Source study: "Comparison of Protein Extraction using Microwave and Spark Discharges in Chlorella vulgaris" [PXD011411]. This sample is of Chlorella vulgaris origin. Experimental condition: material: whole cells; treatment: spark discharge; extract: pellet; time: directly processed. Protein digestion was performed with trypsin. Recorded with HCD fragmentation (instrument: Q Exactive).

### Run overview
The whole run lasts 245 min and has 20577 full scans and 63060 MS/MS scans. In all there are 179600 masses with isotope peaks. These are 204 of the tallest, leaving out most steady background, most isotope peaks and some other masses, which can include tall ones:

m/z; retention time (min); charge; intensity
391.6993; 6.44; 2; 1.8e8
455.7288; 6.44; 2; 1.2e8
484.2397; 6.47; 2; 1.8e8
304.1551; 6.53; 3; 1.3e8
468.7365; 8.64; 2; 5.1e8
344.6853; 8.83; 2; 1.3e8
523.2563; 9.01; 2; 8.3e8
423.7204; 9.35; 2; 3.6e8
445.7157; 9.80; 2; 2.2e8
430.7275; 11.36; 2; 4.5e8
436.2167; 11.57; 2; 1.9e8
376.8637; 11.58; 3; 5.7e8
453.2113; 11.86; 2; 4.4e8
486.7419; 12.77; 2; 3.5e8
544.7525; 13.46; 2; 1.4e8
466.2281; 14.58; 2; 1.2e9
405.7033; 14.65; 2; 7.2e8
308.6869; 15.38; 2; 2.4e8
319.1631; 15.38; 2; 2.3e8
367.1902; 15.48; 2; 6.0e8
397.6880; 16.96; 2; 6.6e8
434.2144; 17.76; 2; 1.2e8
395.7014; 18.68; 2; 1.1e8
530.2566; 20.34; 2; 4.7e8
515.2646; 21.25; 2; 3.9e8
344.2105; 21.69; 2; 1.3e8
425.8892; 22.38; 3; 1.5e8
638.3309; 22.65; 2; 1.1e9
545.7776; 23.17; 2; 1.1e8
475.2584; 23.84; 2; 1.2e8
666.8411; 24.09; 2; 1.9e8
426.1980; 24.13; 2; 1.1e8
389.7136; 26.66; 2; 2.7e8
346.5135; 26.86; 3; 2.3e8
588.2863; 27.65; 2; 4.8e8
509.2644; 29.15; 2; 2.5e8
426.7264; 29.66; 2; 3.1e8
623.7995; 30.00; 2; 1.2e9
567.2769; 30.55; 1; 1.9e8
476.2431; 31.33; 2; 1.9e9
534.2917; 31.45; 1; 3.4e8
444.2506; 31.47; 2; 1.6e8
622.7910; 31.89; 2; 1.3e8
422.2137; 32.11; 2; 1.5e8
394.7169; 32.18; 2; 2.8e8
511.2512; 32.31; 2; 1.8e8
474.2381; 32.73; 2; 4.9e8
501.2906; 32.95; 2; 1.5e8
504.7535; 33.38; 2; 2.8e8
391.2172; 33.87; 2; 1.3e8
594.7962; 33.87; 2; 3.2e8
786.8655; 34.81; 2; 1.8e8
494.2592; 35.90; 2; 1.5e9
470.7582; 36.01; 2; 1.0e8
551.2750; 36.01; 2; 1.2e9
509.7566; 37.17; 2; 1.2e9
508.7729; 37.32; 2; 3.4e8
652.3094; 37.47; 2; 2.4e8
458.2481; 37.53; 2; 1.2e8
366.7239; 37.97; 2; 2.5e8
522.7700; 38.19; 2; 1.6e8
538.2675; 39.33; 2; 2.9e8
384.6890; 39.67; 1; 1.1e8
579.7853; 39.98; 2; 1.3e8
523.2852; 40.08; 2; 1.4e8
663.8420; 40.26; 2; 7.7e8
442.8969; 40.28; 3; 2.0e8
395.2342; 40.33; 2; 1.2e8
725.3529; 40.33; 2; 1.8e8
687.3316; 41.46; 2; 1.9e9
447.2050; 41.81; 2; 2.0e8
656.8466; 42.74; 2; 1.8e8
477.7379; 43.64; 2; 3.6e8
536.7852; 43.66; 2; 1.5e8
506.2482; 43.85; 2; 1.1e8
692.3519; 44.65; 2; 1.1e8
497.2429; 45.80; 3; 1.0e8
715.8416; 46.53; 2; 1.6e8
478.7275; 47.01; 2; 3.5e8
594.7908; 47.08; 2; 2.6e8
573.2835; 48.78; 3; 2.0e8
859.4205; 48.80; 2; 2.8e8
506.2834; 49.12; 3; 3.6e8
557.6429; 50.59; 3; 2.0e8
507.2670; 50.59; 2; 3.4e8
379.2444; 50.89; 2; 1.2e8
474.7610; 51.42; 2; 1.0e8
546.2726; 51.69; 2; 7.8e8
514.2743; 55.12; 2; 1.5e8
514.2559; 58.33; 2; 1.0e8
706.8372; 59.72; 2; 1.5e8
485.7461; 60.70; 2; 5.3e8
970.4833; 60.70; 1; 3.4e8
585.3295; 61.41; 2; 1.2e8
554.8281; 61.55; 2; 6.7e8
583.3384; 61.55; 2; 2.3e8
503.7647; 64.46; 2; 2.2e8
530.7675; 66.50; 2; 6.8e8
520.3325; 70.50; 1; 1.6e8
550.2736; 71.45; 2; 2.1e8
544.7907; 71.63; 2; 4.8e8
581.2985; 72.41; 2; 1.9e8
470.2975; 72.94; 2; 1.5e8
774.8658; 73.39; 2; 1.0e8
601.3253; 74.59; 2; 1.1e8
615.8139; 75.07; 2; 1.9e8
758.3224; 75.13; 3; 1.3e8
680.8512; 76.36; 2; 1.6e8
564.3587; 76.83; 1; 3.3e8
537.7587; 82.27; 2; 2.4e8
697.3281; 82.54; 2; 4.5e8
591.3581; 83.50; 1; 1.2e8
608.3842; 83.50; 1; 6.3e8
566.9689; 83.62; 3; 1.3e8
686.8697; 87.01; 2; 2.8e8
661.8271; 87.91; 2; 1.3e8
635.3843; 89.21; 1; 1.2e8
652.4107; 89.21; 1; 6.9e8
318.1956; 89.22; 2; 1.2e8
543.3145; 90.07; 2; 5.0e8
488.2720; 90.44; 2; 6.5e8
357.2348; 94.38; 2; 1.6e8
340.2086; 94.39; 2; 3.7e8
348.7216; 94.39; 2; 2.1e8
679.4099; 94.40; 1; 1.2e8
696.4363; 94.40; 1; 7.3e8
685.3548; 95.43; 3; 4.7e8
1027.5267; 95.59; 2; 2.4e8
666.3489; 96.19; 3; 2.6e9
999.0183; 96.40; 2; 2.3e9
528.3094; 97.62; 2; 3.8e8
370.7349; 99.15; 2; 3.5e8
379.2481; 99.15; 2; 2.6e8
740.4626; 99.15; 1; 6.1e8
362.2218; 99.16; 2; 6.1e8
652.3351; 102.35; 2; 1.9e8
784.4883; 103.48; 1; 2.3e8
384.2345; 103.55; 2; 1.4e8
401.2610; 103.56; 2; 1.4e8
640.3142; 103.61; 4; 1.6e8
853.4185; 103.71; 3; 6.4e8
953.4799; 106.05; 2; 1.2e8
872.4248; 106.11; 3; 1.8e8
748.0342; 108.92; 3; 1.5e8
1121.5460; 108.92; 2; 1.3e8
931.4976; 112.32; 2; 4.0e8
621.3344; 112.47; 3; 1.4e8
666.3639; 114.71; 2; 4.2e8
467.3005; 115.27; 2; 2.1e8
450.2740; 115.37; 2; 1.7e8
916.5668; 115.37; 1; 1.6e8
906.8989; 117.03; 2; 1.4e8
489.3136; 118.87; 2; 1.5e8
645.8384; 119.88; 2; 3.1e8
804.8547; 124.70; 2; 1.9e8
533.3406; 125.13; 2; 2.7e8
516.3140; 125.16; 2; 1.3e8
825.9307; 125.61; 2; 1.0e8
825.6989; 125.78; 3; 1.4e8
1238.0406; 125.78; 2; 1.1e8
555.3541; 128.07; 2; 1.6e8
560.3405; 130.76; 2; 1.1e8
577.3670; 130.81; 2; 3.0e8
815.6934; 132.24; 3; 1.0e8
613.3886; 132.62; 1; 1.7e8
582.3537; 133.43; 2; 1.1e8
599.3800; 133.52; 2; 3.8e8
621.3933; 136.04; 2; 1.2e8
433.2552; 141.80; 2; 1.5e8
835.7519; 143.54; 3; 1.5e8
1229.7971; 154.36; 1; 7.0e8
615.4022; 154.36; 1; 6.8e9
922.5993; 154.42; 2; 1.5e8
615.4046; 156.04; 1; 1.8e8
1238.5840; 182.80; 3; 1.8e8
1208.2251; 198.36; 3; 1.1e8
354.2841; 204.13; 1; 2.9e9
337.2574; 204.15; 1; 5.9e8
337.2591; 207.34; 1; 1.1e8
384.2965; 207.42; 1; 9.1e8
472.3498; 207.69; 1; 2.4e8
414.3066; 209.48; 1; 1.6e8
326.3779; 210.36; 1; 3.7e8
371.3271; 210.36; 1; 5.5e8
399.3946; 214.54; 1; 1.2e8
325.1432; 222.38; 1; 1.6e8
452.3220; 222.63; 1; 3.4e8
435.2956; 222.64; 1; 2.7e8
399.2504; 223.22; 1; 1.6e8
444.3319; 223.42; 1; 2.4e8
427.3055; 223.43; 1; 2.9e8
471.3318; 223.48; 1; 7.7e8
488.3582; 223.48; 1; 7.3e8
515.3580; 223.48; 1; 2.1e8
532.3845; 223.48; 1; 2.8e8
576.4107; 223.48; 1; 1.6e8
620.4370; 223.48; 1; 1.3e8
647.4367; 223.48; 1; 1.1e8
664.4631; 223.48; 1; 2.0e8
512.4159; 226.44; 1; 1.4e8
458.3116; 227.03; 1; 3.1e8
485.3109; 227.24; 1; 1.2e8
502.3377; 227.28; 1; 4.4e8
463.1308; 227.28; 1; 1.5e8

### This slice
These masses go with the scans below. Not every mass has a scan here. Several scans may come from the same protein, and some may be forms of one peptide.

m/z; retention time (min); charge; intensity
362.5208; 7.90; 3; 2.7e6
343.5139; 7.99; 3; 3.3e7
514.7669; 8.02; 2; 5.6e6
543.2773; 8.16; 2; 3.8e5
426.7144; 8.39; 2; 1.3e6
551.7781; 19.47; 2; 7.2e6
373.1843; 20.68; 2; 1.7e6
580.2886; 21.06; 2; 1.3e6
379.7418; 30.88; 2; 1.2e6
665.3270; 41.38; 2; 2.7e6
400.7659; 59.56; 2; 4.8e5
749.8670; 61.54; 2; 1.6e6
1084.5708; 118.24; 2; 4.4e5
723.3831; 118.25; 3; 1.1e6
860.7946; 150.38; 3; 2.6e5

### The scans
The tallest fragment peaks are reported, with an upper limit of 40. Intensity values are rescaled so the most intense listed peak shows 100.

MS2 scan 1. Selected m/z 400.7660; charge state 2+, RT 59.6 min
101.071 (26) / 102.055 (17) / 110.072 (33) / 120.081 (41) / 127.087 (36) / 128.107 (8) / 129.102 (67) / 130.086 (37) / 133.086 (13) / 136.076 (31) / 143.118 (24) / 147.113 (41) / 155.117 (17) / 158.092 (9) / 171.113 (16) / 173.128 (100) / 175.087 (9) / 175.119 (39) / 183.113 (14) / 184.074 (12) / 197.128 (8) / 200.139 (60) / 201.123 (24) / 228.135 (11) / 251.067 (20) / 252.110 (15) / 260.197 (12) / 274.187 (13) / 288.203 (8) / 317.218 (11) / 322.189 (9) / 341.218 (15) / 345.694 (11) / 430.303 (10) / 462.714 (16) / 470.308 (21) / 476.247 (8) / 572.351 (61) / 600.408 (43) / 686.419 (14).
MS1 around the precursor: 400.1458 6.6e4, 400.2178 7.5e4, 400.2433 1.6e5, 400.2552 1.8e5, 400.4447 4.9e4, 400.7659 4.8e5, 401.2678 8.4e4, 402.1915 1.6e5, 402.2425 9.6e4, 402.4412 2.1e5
Explained peaks: 129.102 -> y1-H2O, 130.086 -> y1-NH3, 147.113 -> y1, 173.128 -> a2, 183.113 -> b2-H2O, 201.123 -> b2, 260.197 -> y2, 317.218 -> y3, 341.218 -> int. AVLG, 430.303 -> y4, 600.408 -> y6
Putative peptide: TVAVLGIK 0.99
Source protein: CoA-binding domain-containing protein (D9Q98_008544, A0A9D4YUB9)

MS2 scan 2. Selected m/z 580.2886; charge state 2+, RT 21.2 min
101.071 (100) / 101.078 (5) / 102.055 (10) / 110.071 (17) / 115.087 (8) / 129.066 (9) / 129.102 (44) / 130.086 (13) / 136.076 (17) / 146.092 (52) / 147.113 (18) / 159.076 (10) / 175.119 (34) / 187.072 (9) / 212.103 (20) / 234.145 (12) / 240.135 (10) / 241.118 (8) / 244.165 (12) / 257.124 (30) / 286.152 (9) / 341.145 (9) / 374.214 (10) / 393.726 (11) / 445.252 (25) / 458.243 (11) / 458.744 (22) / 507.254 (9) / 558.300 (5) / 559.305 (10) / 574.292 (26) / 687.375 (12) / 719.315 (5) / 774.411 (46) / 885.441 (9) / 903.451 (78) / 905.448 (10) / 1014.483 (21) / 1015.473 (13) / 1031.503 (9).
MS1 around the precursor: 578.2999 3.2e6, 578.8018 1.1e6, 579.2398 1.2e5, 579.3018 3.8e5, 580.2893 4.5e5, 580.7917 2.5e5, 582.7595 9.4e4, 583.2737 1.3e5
Explained peaks: 101.071 -> a1, 102.055 -> Imm-E, 129.066 -> b1, 175.119 -> y1, 257.124 -> b2, 286.152 -> y2-NH3, 374.214 -> y3, 445.252 -> y4, 507.254 -> y9-H2O 2+, 574.292 -> y5, 687.375 -> y6, 774.411 -> y7, 885.441 -> y8-H2O, 903.451 -> y8, 1014.483 -> y9-NH3, 1031.503 -> y9
Putative peptide: (cam)-AQESLEAAQR 0.90
Source protein: Uncharacterized protein (D9Q98_003009, A0A9D4TVT0)

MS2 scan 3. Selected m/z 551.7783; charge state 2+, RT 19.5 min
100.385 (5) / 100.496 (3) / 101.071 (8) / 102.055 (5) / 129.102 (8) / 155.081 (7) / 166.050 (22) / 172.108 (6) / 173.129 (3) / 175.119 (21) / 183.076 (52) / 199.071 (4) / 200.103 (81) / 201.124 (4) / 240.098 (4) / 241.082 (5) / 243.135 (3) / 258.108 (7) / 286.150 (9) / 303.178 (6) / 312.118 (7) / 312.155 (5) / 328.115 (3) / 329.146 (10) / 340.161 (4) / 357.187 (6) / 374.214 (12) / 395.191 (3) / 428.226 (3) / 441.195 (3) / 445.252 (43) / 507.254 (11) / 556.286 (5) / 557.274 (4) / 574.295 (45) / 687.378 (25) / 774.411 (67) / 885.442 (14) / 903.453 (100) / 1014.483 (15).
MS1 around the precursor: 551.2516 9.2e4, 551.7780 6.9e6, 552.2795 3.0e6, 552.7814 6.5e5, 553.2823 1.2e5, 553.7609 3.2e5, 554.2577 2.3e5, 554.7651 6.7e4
Compared with scan 2, this peptide measures about 57.02 Da lighter. Recurring here: that scan's y1, y3, y4, y5, y6, y7 and y8. Moved by the same mass: scan 2's b2 to 200.103.
Explained peaks: 101.071 -> Imm-Q, 102.055 -> Imm-E, 172.108 -> a2, 173.129 -> int. SL-CO, 175.119 -> y1, 183.076 -> b2-NH3, 200.103 -> b2, 201.124 -> int. SL, 240.098 -> int. QE-H2O, 243.135 -> int. LE, 258.108 -> int. QE, 286.150 -> y2-NH3, 303.178 -> y2, 312.118 -> b3-NH3, 329.146 -> b3, 357.187 -> y3-NH3, 374.214 -> y3, 428.226 -> y4-NH3, 445.252 -> y4, 507.254 -> y9-H2O 2+, 556.286 -> y5-H2O, 557.274 -> y5-NH3, 574.295 -> y5, 687.378 -> y6, 774.411 -> y7, 885.442 -> y8-H2O, 903.453 -> y8, 1014.483 -> y9-NH3
Putative peptide: AQESLEAAQR 0.99
Source protein: Uncharacterized protein (D9Q98_003009, A0A9D4TVT0)

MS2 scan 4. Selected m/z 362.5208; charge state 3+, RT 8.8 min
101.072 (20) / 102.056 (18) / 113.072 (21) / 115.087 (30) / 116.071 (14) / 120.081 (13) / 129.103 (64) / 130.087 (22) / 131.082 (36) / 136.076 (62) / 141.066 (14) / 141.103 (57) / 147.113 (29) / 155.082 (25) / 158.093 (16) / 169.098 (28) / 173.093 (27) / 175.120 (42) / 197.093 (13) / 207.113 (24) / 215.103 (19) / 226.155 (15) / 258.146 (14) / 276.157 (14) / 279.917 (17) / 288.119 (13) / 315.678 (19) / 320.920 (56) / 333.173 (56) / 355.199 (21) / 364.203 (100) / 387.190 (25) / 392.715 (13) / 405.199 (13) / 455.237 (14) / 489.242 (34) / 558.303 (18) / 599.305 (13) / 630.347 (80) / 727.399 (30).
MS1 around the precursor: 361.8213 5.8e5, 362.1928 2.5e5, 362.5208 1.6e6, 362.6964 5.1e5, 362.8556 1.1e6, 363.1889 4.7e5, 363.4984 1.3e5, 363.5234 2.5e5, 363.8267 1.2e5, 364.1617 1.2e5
Explained peaks: 102.056 -> Imm-E, 129.103 -> y1-H2O, 130.087 -> y1-NH3, 131.082 -> a1, 147.113 -> y1, 258.146 -> y2-H2O, 276.157 -> y2, 288.119 -> b2, 315.678 -> y5 2+, 355.199 -> y6-H2O 2+, 364.203 -> y6 2+, 387.190 -> y3-H2O, 405.199 -> y3, 455.237 -> y8-H2O 2+, 630.347 -> y5, 727.399 -> y6
Putative peptide: (cam)-TEAPPKEEK 0.70
Source protein: Photosystem I reaction center subunit II, chloroplastic (D9Q98_007512, A0A9D4TLJ5), if the peptide is right

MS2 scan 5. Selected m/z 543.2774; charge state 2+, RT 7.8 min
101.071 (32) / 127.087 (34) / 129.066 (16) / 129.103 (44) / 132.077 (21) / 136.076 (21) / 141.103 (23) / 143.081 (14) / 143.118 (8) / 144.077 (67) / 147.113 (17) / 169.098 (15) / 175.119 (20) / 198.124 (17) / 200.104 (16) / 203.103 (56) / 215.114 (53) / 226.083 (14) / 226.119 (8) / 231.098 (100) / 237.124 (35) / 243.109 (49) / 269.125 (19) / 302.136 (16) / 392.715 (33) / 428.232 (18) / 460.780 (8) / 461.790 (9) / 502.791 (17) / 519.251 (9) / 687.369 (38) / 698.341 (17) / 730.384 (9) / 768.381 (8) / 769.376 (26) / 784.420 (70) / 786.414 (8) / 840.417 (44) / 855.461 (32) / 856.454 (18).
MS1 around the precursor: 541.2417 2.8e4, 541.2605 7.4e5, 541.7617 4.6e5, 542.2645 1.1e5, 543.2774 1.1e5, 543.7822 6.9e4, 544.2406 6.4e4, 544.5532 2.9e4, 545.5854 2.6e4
Explained peaks: 129.103 -> y1-H2O, 147.113 -> y1, 203.103 -> a2, 231.098 -> b2, 302.136 -> b3, 392.715 -> y6 2+, 428.232 -> y7 2+, 687.369 -> y5, 784.420 -> y6, 855.461 -> y7
Putative peptide: TEAPPKEE(cam)K 0.30; alternatively TEAPPKE(cam)EK 0.25; alternatively TEAPPK(cam)EEK 0.15
Source protein: Photosystem I reaction center subunit II, chloroplastic (D9Q98_007512, A0A9D4TLJ5), if the peptide is right

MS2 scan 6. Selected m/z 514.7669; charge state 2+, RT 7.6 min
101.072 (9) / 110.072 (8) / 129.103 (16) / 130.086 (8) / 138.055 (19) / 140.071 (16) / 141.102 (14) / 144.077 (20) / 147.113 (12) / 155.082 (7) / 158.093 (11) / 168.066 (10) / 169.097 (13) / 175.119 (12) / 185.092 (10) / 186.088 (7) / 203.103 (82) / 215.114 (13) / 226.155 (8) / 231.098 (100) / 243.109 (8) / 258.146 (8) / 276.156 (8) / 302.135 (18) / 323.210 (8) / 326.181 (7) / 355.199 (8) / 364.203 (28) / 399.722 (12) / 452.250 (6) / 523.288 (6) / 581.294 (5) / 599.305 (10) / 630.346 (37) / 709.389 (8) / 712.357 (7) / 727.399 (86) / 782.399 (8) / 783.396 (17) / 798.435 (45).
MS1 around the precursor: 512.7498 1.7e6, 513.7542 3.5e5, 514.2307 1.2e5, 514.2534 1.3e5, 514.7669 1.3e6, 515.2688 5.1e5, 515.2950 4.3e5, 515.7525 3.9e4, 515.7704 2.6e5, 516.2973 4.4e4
Explained peaks: 129.103 -> y1-H2O, 130.086 -> y1-NH3, 141.102 -> int. AP-CO, 147.113 -> y1, 169.097 -> int. AP, 203.103 -> a2, 226.155 -> int. PK, 231.098 -> b2, 258.146 -> y2-H2O, 276.156 -> y2, 302.135 -> b3, 323.210 -> int. PPK, 355.199 -> y6-H2O 2+, 364.203 -> y6 2+, 399.722 -> y7 2+, 452.250 -> int. PPKE, 581.294 -> int. PPKEE, 630.346 -> y5, 709.389 -> y6-H2O, 727.399 -> y6, 798.435 -> y7
Putative peptide: TEAPPKEEK 0.99
Source protein: Photosystem I reaction center subunit II, chloroplastic (D9Q98_007512, A0A9D4TLJ5)

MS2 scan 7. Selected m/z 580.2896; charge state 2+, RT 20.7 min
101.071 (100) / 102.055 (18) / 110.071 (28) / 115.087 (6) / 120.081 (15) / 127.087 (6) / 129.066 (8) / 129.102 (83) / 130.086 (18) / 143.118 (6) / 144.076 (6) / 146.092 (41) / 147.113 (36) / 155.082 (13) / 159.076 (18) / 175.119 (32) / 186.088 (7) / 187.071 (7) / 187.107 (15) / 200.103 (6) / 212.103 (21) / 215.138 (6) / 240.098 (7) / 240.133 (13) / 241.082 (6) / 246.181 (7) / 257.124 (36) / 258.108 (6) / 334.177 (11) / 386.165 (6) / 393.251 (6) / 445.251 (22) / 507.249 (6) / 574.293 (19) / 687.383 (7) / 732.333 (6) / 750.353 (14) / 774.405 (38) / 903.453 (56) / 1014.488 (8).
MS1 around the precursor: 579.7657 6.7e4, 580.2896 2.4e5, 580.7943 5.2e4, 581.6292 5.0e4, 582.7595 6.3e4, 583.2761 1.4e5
The same precursor as scan 2. Shared peaks include that scan's b1, b2, y1, y4, y5, y6, y7 and y8.
Explained peaks: 101.071 -> a1, 102.055 -> Imm-E, 129.066 -> b1, 175.119 -> y1, 200.103 -> int. AQ, 240.098 -> b2-NH3, 257.124 -> b2, 258.108 -> int. QE, 386.165 -> b3, 445.251 -> y4, 507.249 -> y9-H2O 2+, 574.293 -> y5, 687.383 -> y6, 774.405 -> y7, 903.453 -> y8, 1014.488 -> y9-NH3
Putative peptide: (cam)-AQESLEAAQR 0.85
Source protein: Uncharacterized protein (D9Q98_003009, A0A9D4TVT0)

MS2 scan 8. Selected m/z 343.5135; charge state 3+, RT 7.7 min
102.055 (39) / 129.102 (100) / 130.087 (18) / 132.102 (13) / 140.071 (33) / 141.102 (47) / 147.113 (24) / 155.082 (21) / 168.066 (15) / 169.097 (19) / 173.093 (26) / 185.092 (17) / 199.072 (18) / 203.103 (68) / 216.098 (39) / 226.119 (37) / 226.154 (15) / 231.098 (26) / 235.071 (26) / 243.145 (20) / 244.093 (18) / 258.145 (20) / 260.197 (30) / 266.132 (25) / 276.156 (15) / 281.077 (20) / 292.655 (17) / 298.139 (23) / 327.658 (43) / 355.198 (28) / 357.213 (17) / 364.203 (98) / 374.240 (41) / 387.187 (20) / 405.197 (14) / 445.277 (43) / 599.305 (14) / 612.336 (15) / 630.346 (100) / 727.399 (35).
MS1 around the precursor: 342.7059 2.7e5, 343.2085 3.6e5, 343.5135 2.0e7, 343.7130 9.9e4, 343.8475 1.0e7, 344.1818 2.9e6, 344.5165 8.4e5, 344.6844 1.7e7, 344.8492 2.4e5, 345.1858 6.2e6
Same neutral mass as scan 6, in a different charge state and at about the same time. Recurring here: that scan's b2, y1, y2, y5, y6 and y6 2+.
Explained peaks: 102.055 -> Imm-E, 129.102 -> y1-H2O, 130.087 -> y1-NH3, 147.113 -> y1, 203.103 -> y3 2+, 231.098 -> b2, 258.145 -> y2-H2O, 276.156 -> y2, 298.139 -> int. EAP, 355.198 -> y6-H2O 2+, 364.203 -> y6 2+, 387.187 -> y3-H2O, 405.197 -> y3, 612.336 -> y5-H2O, 630.346 -> y5, 727.399 -> y6
Putative peptide: TEAPPKEEK 0.99
Source protein: Photosystem I reaction center subunit II, chloroplastic (D9Q98_007512, A0A9D4TLJ5)

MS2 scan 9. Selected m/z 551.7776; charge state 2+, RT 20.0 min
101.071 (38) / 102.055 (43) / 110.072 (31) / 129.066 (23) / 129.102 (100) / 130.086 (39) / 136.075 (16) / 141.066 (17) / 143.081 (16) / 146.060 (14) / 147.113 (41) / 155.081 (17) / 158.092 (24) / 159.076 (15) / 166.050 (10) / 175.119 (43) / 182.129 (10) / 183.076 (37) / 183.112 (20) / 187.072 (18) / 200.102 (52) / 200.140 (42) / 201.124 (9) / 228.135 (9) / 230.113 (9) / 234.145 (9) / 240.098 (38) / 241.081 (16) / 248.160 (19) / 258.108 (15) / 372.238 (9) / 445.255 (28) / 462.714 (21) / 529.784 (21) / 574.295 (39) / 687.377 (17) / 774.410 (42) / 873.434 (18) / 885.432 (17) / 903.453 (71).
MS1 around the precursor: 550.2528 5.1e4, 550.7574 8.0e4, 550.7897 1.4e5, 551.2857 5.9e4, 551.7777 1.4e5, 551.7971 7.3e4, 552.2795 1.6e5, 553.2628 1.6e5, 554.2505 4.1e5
The same precursor as scan 3. The peaks in common include scan 3's b2, y1, y4, y5, y6, y7 and y8.
Explained peaks: 101.071 -> Imm-Q, 102.055 -> Imm-E, 158.092 -> y1-NH3, 175.119 -> y1, 183.076 -> b2-NH3, 200.102 -> b2, 445.255 -> y4, 574.295 -> y5, 687.377 -> y6, 774.410 -> y7, 885.432 -> y8-H2O, 903.453 -> y8
Putative peptide: AQESLEAAQR 0.99
Source protein: Uncharacterized protein (D9Q98_003009, A0A9D4TVT0)

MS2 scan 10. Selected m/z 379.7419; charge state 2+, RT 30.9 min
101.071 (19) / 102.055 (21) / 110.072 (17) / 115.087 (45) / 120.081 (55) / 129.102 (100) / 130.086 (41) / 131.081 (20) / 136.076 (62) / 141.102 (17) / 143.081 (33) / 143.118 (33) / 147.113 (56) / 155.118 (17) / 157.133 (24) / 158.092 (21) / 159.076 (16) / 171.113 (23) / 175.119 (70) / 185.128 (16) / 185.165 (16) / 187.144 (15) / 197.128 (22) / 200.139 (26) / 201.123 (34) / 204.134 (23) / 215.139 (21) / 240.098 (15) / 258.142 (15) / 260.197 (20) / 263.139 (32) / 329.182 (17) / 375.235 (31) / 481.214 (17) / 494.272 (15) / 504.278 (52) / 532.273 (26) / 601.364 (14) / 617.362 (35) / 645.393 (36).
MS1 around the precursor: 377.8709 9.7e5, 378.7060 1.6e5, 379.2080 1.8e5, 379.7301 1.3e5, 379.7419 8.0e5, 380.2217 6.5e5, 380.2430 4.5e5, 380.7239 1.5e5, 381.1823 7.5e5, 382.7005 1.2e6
Explained peaks: 129.102 -> y1-H2O, 130.086 -> y1-NH3, 143.118 -> a2, 147.113 -> y1, 171.113 -> b2, 258.142 -> b3, 260.197 -> y2, 329.182 -> b4, 645.393 -> y7
Putative peptide: LGSAVAIK 0.85
Source protein: PARP-type domain-containing protein (D9Q98_009085, A0A9D4TH33)

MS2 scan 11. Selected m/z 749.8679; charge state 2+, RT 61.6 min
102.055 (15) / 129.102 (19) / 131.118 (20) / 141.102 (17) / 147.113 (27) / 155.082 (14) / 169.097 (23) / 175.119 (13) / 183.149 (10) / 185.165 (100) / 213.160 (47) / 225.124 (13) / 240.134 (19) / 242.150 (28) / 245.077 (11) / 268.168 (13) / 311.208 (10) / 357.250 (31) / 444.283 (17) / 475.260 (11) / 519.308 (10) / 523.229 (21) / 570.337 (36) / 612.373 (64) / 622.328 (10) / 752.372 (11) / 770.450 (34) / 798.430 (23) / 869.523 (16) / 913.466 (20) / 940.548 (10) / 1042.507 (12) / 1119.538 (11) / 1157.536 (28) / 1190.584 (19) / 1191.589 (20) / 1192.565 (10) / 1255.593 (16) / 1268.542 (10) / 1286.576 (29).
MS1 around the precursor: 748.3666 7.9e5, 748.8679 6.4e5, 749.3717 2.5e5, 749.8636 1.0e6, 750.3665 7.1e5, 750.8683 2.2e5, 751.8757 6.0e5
Explained peaks: 102.055 -> Imm-E, 129.102 -> y1-H2O, 141.102 -> int. PA-CO, 147.113 -> y1, 169.097 -> int. PA, 185.165 -> a2, 213.160 -> b2, 245.077 -> int. ED, 357.250 -> y3, 444.283 -> y4, 612.373 -> y6, 798.430 -> y8, 913.466 -> y9, 1042.507 -> y10, 1157.536 -> y11, 1286.576 -> y12
Putative peptide: VLEDEDGEPASPIK 0.99
Source protein: PARP-type domain-containing protein (D9Q98_009085, A0A9D4TH33)

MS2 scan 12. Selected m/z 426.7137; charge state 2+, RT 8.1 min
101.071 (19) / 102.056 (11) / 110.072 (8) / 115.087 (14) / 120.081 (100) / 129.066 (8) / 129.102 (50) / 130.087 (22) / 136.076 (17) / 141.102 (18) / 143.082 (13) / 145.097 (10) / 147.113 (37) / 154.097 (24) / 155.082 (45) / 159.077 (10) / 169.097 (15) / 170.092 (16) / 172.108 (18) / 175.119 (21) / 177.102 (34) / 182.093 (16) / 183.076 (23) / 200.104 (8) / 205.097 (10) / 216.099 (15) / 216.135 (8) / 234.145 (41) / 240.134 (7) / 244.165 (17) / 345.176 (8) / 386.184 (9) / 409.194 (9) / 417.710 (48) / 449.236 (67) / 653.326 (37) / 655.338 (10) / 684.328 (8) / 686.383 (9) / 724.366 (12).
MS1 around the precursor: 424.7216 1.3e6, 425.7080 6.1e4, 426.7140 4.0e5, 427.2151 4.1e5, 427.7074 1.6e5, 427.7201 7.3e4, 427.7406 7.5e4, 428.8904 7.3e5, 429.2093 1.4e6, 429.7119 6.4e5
Explained peaks: 101.071 -> a1, 120.081 -> Imm-F, 129.066 -> int. AG, 129.102 -> y1-H2O, 130.087 -> y1-NH3, 147.113 -> y1, 172.108 -> a2, 177.102 -> int. GF-CO, 182.093 -> b2-H2O, 183.076 -> b2-NH3, 200.104 -> b2, 205.097 -> int. GF, 216.099 -> int. SQ, 216.135 -> y2-H2O, 234.145 -> y2, 345.176 -> y3-NH3, 386.184 -> b4-H2O, 417.710 -> parent-H2O 2+, 449.236 -> y4, 653.326 -> y6, 724.366 -> y7
Putative peptide: QAGFSQSK 0.99
Source protein: Uncharacterized protein (D9Q98_003009, A0A9D4TVT0)

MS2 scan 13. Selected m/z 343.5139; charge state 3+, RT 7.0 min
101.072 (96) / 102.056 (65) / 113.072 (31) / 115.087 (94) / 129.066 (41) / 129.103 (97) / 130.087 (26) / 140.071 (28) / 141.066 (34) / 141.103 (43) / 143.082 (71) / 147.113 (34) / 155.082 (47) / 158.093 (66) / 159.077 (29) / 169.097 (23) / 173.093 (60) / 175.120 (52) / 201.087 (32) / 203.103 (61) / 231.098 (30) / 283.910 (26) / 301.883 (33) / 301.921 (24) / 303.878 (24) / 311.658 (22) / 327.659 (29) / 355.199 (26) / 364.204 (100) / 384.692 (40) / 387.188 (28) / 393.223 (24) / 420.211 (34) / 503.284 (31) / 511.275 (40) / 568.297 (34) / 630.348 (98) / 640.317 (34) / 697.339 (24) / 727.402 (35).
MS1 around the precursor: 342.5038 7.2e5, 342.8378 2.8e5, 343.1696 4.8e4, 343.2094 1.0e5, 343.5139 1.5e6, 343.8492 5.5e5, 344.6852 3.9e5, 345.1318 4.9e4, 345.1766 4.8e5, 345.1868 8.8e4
The same neutral mass as scan 6, at another charge. Recurring here: scan 6's b2, y1, y5, y6 and y6 2+.
Explained peaks: 102.056 -> Imm-E, 129.103 -> y1-H2O, 130.087 -> y1-NH3, 147.113 -> y1, 203.103 -> y3 2+, 231.098 -> b2, 355.199 -> y6-H2O 2+, 364.204 -> y6 2+, 387.188 -> y3-H2O, 630.348 -> y5, 727.402 -> y6
Putative peptide: TEAPPKEEK 0.99
Source protein: Photosystem I reaction center subunit II, chloroplastic (D9Q98_007512, A0A9D4TLJ5)

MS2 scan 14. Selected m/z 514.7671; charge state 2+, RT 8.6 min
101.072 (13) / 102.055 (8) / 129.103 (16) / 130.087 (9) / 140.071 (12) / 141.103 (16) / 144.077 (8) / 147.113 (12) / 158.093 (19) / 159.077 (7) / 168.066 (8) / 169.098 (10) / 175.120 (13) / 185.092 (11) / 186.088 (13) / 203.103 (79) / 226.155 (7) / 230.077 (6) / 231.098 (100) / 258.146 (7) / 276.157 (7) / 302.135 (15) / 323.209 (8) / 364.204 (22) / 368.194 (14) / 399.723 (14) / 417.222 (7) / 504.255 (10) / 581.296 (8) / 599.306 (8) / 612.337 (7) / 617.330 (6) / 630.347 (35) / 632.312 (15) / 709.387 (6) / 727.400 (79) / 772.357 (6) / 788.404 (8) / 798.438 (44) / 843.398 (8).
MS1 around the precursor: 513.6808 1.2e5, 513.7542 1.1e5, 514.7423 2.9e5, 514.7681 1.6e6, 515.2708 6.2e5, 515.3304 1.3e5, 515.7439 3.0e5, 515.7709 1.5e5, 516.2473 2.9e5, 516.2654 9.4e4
Same neutral mass as scan 13, in a different charge state, but 2 min later. The peaks in common include that scan's b2, y1, y5, y6 and y6 2+.
Explained peaks: 102.055 -> Imm-E, 129.103 -> y1-H2O, 130.087 -> y1-NH3, 141.103 -> int. AP-CO, 147.113 -> y1, 169.098 -> int. AP, 203.103 -> a2, 226.155 -> int. PK, 231.098 -> b2, 258.146 -> y2-H2O, 276.157 -> y2, 302.135 -> b3, 323.209 -> int. PPK, 364.204 -> y6 2+, 399.723 -> y7 2+, 581.296 -> int. PPKEE, 612.337 -> y5-H2O, 630.347 -> y5, 709.387 -> y6-H2O, 727.400 -> y6, 798.438 -> y7
Putative peptide: TEAPPKEEK 0.99
Source protein: Photosystem I reaction center subunit II, chloroplastic (D9Q98_007512, A0A9D4TLJ5)

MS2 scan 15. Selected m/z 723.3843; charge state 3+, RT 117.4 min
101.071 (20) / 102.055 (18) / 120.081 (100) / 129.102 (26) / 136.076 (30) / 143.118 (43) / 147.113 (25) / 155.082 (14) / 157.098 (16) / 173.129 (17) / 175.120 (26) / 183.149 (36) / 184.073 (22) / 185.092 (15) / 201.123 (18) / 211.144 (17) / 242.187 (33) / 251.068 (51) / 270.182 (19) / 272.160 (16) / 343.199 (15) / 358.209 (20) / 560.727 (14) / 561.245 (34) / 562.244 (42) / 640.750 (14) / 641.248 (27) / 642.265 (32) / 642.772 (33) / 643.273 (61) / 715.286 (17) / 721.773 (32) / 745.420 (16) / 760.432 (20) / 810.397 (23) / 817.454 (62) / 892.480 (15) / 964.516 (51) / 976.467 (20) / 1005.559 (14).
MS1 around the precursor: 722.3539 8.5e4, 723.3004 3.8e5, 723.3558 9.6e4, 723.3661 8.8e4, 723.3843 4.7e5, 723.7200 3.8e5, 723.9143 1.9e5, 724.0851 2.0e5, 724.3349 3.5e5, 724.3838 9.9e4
Explained peaks: 120.081 -> Imm-F, 157.098 -> a2, 175.120 -> y1, 185.092 -> b2, 760.432 -> y8, 810.397 -> b9, 817.454 -> y9, 964.516 -> y10, 976.467 -> b11-H2O
Putative peptide: SPPALDASAPSPIFGGSTGGLLR 0.90
Source protein: Photosystem I reaction center subunit II, chloroplastic (D9Q98_007512, A0A9D4TLJ5)

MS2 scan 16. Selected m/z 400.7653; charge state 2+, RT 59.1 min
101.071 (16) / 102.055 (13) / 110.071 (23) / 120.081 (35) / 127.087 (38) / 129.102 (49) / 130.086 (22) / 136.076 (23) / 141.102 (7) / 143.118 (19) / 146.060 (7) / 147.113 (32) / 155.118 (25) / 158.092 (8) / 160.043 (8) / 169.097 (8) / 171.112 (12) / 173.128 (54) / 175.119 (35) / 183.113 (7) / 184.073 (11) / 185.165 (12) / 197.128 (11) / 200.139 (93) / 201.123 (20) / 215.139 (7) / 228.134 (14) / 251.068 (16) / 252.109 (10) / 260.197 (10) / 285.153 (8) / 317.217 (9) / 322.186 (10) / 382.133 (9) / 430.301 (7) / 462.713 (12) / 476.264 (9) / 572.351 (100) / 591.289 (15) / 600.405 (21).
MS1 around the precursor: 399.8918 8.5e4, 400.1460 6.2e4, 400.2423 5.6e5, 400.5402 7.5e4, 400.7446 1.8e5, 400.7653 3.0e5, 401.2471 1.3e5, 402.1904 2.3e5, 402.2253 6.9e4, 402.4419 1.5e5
The same precursor as scan 1. Recurring here: that scan's b2, y1, y2, y3, y4 and y6.
Explained peaks: 129.102 -> y1-H2O, 130.086 -> y1-NH3, 147.113 -> y1, 173.128 -> a2, 183.113 -> b2-H2O, 201.123 -> b2, 260.197 -> y2, 317.217 -> y3, 430.301 -> y4, 600.405 -> y6
Putative peptide: TVAVLGIK 0.99
Source protein: CoA-binding domain-containing protein (D9Q98_008544, A0A9D4YUB9)

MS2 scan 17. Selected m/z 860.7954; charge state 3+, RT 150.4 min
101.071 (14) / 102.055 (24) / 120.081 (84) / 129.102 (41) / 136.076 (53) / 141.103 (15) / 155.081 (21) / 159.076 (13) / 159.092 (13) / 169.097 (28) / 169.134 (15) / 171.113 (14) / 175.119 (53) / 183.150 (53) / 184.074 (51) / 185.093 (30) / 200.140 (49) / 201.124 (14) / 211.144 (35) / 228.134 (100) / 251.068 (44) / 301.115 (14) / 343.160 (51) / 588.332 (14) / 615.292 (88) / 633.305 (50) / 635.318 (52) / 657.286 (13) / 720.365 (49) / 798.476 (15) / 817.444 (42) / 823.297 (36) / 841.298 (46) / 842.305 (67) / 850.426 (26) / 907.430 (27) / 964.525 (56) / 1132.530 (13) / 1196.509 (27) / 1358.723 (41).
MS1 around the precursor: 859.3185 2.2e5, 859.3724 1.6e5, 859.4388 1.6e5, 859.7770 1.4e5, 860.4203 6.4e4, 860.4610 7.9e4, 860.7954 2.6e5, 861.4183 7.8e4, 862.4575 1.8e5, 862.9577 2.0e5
Explained peaks: 120.081 -> Imm-F, 159.092 -> Imm-W, 175.119 -> y1, 817.444 -> y9, 964.525 -> y10, 1358.723 -> y14
Putative peptide: KPWSPPALDASAPSPIFGGSTGGLLR selected as M+1 0.60
Source protein: Photosystem I reaction center subunit II, chloroplastic (D9Q98_007512, A0A9D4TLJ5), if the peptide is right

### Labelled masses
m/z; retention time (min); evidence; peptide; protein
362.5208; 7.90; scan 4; (cam)-TEAPPKEEK (uncertain); Photosystem I reaction center subunit II, chloroplastic (A0A9D4TLJ5), if the peptide is right
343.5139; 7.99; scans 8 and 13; TEAPPKEEK; Photosystem I reaction center subunit II, chloroplastic (A0A9D4TLJ5)
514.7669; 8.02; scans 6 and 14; TEAPPKEEK; Photosystem I reaction center subunit II, chloroplastic (A0A9D4TLJ5)
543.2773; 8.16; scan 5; TEAPPKEE(cam)K (only a guess); Photosystem I reaction center subunit II, chloroplastic (A0A9D4TLJ5), if the peptide is right
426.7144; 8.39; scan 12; QAGFSQSK; Uncharacterized protein (A0A9D4TVT0)
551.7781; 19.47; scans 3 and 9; AQESLEAAQR; Uncharacterized protein (A0A9D4TVT0)
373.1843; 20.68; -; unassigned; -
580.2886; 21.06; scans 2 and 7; (cam)-AQESLEAAQR; Uncharacterized protein (A0A9D4TVT0)
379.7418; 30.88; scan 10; LGSAVAIK; PARP-type domain-containing protein (A0A9D4TH33)
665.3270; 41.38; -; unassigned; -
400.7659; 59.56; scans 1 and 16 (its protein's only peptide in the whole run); TVAVLGIK; CoA-binding domain-containing protein (A0A9D4YUB9) (rests on one peptide)
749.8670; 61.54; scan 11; VLEDEDGEPASPIK; PARP-type domain-containing protein (A0A9D4TH33)
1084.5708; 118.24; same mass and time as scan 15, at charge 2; SPPALDASAPSPIFGGSTGGLLR; Photosystem I reaction center subunit II, chloroplastic (A0A9D4TLJ5)
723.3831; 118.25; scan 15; SPPALDASAPSPIFGGSTGGLLR; Photosystem I reaction center subunit II, chloroplastic (A0A9D4TLJ5)
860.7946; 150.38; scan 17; KPWSPPALDASAPSPIFGGSTGGLLR selected as M+1 (uncertain); Photosystem I reaction center subunit II, chloroplastic (A0A9D4TLJ5), if the peptide is right

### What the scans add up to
- Scans 2, 3, 7, 9 and 12: 2 peptides of Uncharacterized protein (D9Q98_003009, A0A9D4TVT0). These scans cover residues 5-12 and 18-27 of its 85 residues.
- Scans 6, 8, 13, 14 and 15: 2 peptides of Photosystem I reaction center subunit II, chloroplastic (D9Q98_007512, A0A9D4TLJ5). These scans cover residues 39-47 and 51-73 of its 191 residues. Scans 4, 5 and 17 may belong here too.
- Scans 10 and 11: 2 peptides of PARP-type domain-containing protein (D9Q98_009085, A0A9D4TH33). These scans cover residues 32-39 and 139-152 of its 308 residues.